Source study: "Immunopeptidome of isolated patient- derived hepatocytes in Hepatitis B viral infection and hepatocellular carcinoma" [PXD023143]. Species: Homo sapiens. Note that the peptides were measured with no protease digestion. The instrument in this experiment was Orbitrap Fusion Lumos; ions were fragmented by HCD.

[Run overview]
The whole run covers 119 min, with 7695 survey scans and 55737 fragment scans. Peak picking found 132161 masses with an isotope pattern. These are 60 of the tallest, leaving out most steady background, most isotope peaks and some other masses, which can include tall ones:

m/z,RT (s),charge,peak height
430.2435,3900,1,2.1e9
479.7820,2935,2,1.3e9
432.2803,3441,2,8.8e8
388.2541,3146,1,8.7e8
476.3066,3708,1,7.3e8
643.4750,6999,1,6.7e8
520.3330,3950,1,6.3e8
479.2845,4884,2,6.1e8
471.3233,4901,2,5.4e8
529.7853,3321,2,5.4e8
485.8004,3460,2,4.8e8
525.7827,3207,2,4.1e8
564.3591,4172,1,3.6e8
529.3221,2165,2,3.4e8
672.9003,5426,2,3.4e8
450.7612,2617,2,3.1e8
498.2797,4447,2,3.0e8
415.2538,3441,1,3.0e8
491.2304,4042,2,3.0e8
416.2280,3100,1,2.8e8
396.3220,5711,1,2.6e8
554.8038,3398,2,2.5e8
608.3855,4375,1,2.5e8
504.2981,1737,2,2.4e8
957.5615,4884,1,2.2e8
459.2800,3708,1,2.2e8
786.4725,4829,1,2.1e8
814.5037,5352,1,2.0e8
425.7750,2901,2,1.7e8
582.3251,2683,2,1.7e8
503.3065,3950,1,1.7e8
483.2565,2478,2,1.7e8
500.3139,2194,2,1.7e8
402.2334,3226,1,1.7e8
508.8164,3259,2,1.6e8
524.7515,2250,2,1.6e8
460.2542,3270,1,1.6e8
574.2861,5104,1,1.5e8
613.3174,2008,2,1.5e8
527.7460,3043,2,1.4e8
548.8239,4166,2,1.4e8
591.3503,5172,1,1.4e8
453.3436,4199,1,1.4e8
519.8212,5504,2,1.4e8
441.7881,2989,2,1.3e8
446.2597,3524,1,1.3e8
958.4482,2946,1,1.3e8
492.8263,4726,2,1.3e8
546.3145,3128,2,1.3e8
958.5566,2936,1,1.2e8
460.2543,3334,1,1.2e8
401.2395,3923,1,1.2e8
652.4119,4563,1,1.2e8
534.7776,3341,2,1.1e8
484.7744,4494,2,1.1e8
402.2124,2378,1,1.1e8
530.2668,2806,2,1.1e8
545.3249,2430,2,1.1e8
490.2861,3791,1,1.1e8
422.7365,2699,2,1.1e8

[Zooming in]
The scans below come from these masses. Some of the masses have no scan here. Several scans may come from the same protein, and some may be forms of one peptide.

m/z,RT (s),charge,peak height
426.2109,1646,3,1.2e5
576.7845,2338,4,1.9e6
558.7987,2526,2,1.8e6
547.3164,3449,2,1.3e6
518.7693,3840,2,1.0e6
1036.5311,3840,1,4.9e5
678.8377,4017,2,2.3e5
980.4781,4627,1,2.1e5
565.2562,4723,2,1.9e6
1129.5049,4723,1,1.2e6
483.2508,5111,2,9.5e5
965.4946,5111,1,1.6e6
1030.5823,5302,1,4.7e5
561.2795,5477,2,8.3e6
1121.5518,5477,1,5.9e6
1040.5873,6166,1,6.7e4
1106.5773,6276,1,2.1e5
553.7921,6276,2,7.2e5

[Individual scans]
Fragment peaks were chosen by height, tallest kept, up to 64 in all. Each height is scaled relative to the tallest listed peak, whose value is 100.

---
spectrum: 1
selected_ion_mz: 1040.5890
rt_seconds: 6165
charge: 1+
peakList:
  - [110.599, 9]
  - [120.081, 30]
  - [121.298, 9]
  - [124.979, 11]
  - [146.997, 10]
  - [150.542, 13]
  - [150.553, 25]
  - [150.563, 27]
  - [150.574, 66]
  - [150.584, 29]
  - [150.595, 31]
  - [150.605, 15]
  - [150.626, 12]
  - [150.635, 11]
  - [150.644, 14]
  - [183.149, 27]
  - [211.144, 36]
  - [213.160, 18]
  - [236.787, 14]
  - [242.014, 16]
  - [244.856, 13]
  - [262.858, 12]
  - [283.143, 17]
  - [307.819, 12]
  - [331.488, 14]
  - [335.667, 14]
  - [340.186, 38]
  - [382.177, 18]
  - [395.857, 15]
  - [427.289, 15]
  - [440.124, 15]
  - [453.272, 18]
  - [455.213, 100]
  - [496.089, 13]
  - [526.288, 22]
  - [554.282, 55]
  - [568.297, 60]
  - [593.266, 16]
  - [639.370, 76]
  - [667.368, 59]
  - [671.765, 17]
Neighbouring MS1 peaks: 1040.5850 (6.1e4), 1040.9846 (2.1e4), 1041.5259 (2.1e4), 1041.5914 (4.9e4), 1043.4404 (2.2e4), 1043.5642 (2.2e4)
Peptide matches:
* PIEDLVLEL | high
Peak annotations:
183.149,a2
211.144,b2
340.186,b3
455.213,b4
568.297,b5
639.370,a6
667.368,b6

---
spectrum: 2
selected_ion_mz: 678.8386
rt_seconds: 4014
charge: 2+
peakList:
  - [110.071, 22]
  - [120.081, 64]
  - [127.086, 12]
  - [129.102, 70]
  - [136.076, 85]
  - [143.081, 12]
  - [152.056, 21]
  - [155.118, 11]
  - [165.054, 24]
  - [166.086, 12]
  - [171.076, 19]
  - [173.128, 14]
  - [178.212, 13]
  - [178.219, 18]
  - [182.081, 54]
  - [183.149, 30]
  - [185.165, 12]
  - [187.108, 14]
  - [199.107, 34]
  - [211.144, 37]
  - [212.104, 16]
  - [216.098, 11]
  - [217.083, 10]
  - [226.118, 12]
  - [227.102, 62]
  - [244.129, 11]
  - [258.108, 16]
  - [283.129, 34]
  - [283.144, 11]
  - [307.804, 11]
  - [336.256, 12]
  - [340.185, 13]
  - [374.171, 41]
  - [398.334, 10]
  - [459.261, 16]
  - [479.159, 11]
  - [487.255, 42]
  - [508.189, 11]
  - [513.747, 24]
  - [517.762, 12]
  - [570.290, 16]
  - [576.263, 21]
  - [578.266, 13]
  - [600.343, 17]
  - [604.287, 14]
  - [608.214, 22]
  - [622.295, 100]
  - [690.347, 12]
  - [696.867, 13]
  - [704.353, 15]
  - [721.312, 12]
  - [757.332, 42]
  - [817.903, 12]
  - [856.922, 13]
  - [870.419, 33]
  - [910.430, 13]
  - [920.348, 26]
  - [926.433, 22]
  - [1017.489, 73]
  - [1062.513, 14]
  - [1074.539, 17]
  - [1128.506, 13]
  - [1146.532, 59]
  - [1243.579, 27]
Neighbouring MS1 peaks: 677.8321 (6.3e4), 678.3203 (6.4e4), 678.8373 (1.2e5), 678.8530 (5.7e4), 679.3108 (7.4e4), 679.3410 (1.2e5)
Peptide matches:
* LPEFIKDGSSTY | very high
Peak annotations:
120.081,immonium F
136.076,immonium Y
182.081,y1
183.149,a2
199.107,internal-PE-CO
211.144,b2
227.102,internal-PE
244.129,internal-KD
283.129,y2
340.185,b3
374.171,internal-PEF
459.261,a4
487.255,b4
600.343,b5
622.295,y11++
757.332,y7
870.419,y8
1017.489,y9
1074.539,b10
1146.532,y10
1243.579,y11

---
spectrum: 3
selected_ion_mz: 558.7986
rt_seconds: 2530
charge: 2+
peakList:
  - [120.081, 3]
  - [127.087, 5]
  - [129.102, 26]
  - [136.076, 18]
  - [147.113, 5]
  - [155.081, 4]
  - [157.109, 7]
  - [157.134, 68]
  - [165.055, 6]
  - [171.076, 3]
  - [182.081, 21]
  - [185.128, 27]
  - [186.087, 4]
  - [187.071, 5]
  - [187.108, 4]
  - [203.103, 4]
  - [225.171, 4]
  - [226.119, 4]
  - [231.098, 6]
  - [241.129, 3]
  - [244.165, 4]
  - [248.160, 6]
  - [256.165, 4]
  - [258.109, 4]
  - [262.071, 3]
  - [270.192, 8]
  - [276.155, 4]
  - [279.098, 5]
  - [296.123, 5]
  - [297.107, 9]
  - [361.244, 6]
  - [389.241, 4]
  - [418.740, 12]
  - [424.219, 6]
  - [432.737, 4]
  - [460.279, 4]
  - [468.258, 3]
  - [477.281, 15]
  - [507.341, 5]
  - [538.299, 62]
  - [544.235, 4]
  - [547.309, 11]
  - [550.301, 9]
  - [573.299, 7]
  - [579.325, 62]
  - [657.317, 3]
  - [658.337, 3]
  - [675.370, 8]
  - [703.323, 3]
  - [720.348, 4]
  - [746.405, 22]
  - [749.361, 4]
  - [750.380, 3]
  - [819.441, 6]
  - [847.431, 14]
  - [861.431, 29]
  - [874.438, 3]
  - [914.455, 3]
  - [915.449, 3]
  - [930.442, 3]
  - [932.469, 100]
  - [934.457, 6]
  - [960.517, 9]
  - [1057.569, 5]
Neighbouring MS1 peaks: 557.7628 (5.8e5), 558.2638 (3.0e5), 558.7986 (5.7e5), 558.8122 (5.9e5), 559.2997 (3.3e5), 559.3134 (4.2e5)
Peptide matches:
* AIADAQSAIEK | very high
Peak annotations:
129.102,y1-H2O
147.113,y1
157.134,a2
185.128,b2
187.071,internal-AD
256.165,b3
258.109,internal-ADA
276.155,y2
389.241,y3
424.219,b5-H2O
460.279,y4
547.309,y5
657.317,b7
658.337,y6-NH3
675.370,y6
746.405,y7
861.431,y8
914.455,y9-H2O
915.449,y9-NH3
932.469,y9

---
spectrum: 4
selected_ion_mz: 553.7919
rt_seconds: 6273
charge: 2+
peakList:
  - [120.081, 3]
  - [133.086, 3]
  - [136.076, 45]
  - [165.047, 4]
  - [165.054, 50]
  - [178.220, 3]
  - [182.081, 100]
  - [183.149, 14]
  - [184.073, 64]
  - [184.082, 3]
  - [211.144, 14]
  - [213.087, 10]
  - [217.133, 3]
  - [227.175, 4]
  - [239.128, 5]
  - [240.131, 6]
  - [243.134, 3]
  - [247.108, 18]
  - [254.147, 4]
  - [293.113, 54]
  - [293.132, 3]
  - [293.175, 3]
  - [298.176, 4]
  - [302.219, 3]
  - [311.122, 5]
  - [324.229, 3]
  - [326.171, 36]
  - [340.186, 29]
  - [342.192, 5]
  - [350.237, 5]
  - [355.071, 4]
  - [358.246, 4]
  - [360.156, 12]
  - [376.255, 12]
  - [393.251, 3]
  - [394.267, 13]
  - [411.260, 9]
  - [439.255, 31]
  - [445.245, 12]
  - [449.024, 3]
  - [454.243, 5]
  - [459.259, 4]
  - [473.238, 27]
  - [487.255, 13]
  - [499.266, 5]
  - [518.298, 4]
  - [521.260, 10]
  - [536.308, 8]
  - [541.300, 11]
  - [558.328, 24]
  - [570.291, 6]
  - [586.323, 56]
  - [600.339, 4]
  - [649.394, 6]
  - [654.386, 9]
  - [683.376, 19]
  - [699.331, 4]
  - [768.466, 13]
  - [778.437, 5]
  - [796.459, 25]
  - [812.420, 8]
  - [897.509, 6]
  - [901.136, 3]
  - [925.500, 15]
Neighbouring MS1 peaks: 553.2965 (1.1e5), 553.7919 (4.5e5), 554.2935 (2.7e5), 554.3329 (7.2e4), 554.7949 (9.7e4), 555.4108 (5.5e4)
Peptide matches:
* FPDILPLEY | very high
Peak annotations:
120.081,immonium F
136.076,immonium Y
182.081,y1
183.149,internal-LP-CO
211.144,internal-LP
213.087,internal-PD
217.133,a2
227.175,internal-IL
243.134,internal-LE
293.113,y2-H2O
311.122,y2
324.229,internal-ILP
326.171,internal-PDI
340.186,internal-PLE
360.156,b3
439.255,internal-PDIL
445.245,a4
473.238,b4
521.260,y4
536.308,internal-PDILP
558.328,a5
586.323,b5
649.394,internal-PDILPL
683.376,b6
768.466,a7
796.459,b7
897.509,a8
925.500,b8

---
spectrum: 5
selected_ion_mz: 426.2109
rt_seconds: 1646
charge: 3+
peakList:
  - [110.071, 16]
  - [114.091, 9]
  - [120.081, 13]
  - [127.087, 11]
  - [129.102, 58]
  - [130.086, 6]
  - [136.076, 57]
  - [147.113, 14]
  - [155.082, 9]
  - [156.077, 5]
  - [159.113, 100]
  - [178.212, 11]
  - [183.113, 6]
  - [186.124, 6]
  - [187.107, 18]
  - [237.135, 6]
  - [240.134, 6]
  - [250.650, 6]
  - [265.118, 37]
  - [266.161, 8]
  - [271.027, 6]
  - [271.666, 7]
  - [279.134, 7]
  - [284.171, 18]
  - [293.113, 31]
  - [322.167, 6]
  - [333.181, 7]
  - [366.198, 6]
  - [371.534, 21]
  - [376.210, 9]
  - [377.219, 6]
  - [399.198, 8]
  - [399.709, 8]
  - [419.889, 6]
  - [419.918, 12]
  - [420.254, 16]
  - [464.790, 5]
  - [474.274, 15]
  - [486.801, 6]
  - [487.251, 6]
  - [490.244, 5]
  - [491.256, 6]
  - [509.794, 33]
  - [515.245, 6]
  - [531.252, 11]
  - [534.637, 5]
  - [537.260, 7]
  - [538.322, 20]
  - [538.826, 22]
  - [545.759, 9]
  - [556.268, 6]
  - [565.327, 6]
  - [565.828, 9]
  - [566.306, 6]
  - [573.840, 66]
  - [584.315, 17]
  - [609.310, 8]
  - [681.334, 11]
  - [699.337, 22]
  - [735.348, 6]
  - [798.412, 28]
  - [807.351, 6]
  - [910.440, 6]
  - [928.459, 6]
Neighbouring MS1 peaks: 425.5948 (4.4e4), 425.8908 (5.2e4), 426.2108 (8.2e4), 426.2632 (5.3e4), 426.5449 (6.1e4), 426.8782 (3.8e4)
Peptide matches:
* SVYEVDGKDHK | very high
Peak annotations:
110.071,immonium H
129.102,y1-H2O
130.086,y1-NH3
136.076,immonium Y
147.113,y1
159.113,a2
187.107,b2
266.161,y2-H2O
284.171,y2
399.198,y3
399.709,y7++
545.759,y9++
566.306,y5-H2O
584.315,y5
681.334,y6-H2O
699.337,y6
798.412,y7

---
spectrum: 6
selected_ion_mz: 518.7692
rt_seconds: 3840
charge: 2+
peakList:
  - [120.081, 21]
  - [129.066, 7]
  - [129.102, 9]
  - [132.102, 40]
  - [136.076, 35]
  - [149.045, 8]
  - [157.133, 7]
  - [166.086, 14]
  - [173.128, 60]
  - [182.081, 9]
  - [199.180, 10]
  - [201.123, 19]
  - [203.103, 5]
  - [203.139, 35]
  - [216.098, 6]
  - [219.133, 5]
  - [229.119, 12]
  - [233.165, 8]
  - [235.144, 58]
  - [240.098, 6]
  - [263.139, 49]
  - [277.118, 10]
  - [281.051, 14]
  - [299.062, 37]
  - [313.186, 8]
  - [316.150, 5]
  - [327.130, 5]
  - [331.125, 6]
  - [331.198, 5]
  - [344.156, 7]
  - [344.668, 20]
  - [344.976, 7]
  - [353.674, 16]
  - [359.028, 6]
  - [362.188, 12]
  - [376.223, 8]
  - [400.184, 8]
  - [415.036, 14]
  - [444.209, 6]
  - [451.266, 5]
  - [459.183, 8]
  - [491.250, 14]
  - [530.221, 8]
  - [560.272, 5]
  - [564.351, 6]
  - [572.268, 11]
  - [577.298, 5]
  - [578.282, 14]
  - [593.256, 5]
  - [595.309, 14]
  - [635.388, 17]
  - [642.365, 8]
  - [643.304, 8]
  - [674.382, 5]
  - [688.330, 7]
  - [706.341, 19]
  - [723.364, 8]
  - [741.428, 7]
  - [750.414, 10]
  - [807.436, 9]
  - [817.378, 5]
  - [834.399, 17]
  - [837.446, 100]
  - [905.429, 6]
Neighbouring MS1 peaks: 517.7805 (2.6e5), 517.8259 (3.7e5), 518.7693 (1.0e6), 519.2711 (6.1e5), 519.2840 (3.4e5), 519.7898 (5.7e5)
Peptide matches:
* YVIDSQQAL | very high
Peak annotations:
132.102,y1
136.076,immonium Y
203.139,y2
235.144,a2
263.139,b2
313.186,y3-H2O
316.150,internal-IDS
331.125,internal-DSQ
331.198,y3
344.156,internal-SQQ
376.223,b3
444.209,internal-IDSQ
459.183,internal-DSQQ
491.250,b4
560.272,b5-H2O
578.282,b5
643.304,y6-H2O
688.330,b6-H2O
706.341,b6
817.378,b7-NH3
834.399,b7
905.429,b8
Further peaks fit a co-eluting peptide: TVSDAILRY, 2+, precursor 519.29. Ions: y1 182.081, b2 201.123, y3 451.266, y4 564.351, y5 635.388, y6 750.414, y7 837.446

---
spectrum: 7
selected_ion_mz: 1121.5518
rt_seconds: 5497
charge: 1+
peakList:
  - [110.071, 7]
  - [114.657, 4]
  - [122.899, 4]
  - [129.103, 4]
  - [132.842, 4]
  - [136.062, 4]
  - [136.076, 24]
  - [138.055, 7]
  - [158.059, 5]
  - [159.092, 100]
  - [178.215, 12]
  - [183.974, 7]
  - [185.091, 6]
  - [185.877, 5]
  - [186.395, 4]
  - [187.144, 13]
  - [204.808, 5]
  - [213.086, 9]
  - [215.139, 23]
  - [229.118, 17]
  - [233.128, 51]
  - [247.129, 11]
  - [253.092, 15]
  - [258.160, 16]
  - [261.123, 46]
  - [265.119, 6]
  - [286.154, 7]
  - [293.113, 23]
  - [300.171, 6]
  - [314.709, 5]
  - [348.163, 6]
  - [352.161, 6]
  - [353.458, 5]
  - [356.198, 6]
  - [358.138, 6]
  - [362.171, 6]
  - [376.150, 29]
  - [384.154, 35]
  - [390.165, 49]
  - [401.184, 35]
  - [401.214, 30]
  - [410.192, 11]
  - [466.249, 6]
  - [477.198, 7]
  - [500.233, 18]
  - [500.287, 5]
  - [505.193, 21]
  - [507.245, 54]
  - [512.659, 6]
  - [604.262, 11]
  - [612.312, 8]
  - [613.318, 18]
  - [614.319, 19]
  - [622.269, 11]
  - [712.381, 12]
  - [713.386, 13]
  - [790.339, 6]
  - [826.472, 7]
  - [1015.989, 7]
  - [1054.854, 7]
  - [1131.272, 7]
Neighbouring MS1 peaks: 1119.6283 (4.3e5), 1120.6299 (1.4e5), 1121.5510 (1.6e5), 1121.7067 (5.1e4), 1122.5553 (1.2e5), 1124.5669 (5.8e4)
Peptide matches:
* TLWVDPYEV | very high
Peak annotations:
136.076,immonium Y
159.092,immonium W
187.144,a2
215.139,b2
229.118,y2-H2O
247.129,y2
376.150,internal-DPY
390.165,internal-PYE
401.184,internal-WVD
401.214,b3
410.192,y3
500.287,b4
505.193,internal-DPYE
507.245,y4
604.262,y5-H2O
622.269,y5

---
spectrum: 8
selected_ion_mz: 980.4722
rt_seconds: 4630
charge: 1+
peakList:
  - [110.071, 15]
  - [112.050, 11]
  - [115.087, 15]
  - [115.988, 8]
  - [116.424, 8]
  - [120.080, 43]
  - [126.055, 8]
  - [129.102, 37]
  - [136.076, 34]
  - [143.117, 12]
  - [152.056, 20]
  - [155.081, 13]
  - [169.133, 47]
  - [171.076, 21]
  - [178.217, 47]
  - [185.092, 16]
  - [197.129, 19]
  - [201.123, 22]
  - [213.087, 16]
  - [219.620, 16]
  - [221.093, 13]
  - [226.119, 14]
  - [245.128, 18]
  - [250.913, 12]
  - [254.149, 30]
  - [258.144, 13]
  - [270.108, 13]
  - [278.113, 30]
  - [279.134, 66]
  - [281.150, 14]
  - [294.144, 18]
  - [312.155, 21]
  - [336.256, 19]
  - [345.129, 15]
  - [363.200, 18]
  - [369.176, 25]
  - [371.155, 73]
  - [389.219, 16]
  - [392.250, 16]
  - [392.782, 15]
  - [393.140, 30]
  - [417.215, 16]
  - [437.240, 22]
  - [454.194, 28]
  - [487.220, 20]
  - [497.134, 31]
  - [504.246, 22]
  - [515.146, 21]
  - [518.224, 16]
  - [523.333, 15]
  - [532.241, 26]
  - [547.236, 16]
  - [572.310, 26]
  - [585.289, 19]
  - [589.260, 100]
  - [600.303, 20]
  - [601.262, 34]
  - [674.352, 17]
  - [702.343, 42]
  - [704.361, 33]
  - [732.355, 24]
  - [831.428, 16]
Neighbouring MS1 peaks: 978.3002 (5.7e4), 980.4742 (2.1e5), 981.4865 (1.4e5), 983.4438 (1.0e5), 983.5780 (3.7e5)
Peptide matches:
* DPVGYGIPY | very high
Peak annotations:
136.076,immonium Y
185.092,a2
213.087,b2
254.149,internal-PVG
278.113,internal-GYG
279.134,y2
312.155,b3
369.176,b4
417.215,internal-PVGY
504.246,a5
532.241,b5
589.260,b6
674.352,a7
702.343,b7

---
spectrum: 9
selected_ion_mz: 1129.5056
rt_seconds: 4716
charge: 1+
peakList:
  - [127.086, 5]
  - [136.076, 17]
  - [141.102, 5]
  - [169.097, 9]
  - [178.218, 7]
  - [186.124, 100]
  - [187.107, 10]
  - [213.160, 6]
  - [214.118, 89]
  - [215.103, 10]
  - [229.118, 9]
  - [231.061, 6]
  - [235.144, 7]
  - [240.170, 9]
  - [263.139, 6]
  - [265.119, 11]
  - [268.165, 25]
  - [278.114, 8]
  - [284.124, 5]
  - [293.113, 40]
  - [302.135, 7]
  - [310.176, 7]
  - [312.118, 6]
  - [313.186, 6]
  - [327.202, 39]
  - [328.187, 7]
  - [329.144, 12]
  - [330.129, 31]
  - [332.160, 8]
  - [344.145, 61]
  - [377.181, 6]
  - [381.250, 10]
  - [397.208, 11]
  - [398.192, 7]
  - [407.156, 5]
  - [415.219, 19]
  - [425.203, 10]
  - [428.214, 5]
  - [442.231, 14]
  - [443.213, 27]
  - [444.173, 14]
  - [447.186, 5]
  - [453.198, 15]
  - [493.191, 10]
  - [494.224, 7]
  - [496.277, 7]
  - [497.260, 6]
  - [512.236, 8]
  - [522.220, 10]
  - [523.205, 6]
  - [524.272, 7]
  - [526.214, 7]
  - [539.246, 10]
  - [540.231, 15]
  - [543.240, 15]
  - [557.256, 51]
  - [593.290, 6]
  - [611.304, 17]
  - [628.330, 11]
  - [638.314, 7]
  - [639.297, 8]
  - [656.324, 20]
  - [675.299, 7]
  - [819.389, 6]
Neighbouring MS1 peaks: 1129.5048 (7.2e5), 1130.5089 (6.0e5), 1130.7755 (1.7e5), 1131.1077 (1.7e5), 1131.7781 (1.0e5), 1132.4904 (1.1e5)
Peptide matches:
* NVLDDVYEY | very high
Peak annotations:
136.076,immonium Y
186.124,a2
187.107,internal-DV-CO
213.160,internal-VL
214.118,b2
215.103,internal-DV
229.118,internal-LD
231.061,internal-DD
235.144,internal-VY-CO
263.139,internal-VY
293.113,y2-H2O
327.202,b3
328.187,internal-VLD
330.129,internal-DDV
344.145,internal-LDD
425.203,b4-NH3
442.231,b4
443.213,internal-VLDD
493.191,internal-DDVY
539.246,b5-H2O
540.231,b5-NH3
557.256,b5
628.330,a6
638.314,b6-H2O
639.297,b6-NH3
656.324,b6
819.389,b7

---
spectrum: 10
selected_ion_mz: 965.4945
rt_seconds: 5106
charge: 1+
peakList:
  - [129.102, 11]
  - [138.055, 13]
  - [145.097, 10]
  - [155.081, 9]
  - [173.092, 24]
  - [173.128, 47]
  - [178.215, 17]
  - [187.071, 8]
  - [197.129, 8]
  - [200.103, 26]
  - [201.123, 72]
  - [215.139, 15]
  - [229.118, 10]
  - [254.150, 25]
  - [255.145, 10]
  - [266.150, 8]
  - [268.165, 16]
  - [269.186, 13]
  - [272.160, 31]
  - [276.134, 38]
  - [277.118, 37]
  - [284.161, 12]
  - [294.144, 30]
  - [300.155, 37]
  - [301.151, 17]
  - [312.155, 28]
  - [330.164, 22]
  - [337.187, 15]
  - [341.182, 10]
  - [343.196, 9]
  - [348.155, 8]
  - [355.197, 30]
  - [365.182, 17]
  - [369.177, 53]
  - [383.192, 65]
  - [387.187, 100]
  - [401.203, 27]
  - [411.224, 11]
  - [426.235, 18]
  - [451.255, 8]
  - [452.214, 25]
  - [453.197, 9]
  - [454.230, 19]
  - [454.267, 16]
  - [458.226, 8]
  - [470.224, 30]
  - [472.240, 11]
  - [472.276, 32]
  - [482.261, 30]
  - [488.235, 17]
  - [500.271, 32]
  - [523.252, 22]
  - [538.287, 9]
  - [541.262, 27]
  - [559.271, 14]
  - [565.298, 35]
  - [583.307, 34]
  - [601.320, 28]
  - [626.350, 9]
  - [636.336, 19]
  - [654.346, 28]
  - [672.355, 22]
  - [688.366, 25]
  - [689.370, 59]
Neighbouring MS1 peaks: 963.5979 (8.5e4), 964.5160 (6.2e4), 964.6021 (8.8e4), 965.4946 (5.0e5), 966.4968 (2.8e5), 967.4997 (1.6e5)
Peptide matches:
* SLADLTAQF | very high
Peak annotations:
173.128,a2
201.123,b2
272.160,b3
276.134,y2-H2O
294.144,y2
300.155,internal-LAD
301.151,internal-TAQ
312.155,internal-DLT-H2O
330.164,internal-DLT
365.182,y3
369.177,b4-H2O
387.187,b4
401.203,internal-ADLT
472.276,a5
482.261,b5-H2O
500.271,b5
583.307,b6-H2O
601.320,b6
654.346,b7-H2O
672.355,b7

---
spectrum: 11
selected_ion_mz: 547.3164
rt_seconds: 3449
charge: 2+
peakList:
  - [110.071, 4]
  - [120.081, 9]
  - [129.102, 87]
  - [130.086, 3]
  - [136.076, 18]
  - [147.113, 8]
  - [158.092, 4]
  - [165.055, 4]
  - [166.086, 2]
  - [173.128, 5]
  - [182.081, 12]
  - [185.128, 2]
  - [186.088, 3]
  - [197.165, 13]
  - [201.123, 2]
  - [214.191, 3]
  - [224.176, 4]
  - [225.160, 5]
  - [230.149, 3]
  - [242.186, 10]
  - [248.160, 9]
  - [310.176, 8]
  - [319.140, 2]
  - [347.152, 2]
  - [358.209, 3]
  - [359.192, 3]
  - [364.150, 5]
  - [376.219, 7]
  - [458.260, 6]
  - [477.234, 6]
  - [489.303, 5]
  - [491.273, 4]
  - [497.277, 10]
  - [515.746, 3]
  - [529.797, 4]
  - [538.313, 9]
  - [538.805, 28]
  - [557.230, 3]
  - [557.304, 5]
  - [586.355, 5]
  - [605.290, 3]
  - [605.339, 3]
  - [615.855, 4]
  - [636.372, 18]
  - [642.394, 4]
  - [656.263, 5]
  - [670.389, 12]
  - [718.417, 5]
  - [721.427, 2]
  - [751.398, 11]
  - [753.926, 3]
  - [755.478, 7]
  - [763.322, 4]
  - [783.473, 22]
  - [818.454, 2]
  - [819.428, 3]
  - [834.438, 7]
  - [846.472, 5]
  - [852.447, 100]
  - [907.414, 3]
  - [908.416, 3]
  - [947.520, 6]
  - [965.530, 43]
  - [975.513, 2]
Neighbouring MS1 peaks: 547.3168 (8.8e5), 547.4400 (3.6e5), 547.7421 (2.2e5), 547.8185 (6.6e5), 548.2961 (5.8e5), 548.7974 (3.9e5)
Peptide matches:
* KITDFLQTK | very high
Peak annotations:
120.081,immonium F
129.102,y1-H2O
130.086,y1-NH3
147.113,y1
214.191,a2
224.176,b2-H2O
225.160,b2-NH3
230.149,y2-H2O
242.186,b2
248.160,y2
310.176,y5-NH3++
358.209,y3-H2O
359.192,y3-NH3
364.150,internal-TDF
376.219,y3
458.260,b4
477.234,internal-ITDF
489.303,y4
538.313,p-H2O++
538.805,p-NH3++
636.372,y5
718.417,b6
751.398,y6
834.438,y7-H2O
846.472,b7
852.447,y7
947.520,b8
965.530,y8

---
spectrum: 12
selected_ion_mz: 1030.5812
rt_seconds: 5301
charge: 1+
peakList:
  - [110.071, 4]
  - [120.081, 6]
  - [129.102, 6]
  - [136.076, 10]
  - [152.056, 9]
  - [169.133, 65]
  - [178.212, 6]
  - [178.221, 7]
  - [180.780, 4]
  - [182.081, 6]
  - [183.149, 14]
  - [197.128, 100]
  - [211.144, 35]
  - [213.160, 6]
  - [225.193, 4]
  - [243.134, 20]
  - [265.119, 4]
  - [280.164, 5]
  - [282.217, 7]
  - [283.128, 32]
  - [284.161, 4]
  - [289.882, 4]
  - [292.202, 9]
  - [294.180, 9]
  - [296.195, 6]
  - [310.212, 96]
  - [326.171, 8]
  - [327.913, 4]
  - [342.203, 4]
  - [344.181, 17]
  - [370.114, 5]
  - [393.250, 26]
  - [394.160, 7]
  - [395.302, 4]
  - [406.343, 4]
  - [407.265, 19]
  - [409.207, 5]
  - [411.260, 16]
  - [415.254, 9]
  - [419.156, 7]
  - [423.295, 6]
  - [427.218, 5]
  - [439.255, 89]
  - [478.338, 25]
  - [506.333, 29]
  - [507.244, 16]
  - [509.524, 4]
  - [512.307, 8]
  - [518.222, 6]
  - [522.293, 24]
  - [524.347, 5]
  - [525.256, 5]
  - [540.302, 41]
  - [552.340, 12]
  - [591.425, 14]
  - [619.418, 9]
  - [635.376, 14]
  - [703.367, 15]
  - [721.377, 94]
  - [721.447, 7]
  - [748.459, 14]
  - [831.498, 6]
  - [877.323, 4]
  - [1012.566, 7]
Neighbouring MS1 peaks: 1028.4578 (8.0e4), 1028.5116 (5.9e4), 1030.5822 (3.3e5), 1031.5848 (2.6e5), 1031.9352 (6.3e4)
Peptide matches:
* LPVPVLETY | very high
Peak annotations:
136.076,immonium Y
182.081,y1
183.149,a2
211.144,b2
265.119,y2-H2O
282.217,a3
283.128,y2
294.180,internal-PVP
296.195,internal-VPV
310.212,b3
326.171,internal-LET-H2O
342.203,internal-VLE
344.181,internal-LET
393.250,internal-PVPV
394.160,y3-H2O
407.265,b4
439.255,internal-PVLE
478.338,a5
506.333,b5
507.244,y4-H2O
525.256,y4
540.302,internal-PVLET
591.425,a6
619.418,b6
635.376,internal-PVPVLE
703.367,y6-H2O
721.377,y6
748.459,b7
831.498,b8-H2O
1012.566,p-H2O

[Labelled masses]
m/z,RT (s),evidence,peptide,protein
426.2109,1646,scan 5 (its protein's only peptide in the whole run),SVYEVDGKDHK,KAT8 (rests on one peptide)
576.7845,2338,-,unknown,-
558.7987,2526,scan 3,AIADAQSAIEK,SOS1 (or a close relative)
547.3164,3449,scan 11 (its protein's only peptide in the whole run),KITDFLQTK,TIGD6 (rests on one peptide)
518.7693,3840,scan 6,YVIDSQQAL,RAPGEF5
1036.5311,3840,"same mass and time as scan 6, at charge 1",YVIDSQQAL,RAPGEF5
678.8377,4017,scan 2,LPEFIKDGSSTY,THEMIS2
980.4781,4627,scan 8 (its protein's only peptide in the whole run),DPVGYGIPY,HID1 (rests on one peptide)
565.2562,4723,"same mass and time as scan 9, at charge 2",NVLDDVYEY,RAPGEF5
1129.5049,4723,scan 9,NVLDDVYEY,RAPGEF5
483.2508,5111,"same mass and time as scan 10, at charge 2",SLADLTAQF,THEMIS2
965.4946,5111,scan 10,SLADLTAQF,THEMIS2
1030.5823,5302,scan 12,LPVPVLETY,WASF2
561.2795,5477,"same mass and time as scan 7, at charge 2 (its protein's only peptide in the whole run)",TLWVDPYEV,BTG1 (or a close relative) (rests on one peptide)
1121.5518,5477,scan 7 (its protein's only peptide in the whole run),TLWVDPYEV,BTG1 (or a close relative) (rests on one peptide)
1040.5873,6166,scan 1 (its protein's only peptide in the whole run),PIEDLVLEL,EML5 (rests on one peptide)
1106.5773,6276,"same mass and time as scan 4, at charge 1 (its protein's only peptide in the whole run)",FPDILPLEY,TTPA (rests on one peptide)
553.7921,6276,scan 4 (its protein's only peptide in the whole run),FPDILPLEY,TTPA (rests on one peptide)

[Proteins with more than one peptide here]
- Scans 2 and 10: 2 peptides of Protein THEMIS2 (THEMIS2, Q5TEJ8). These scans cover residues 441-449 and 594-605 of its 643 residues.
- Scans 6 and 9: 2 peptides of Rap guanine nucleotide exchange factor 5 (RAPGEF5, Q92565). These scans cover residues 178-186 and 561-569 of its 580 residues.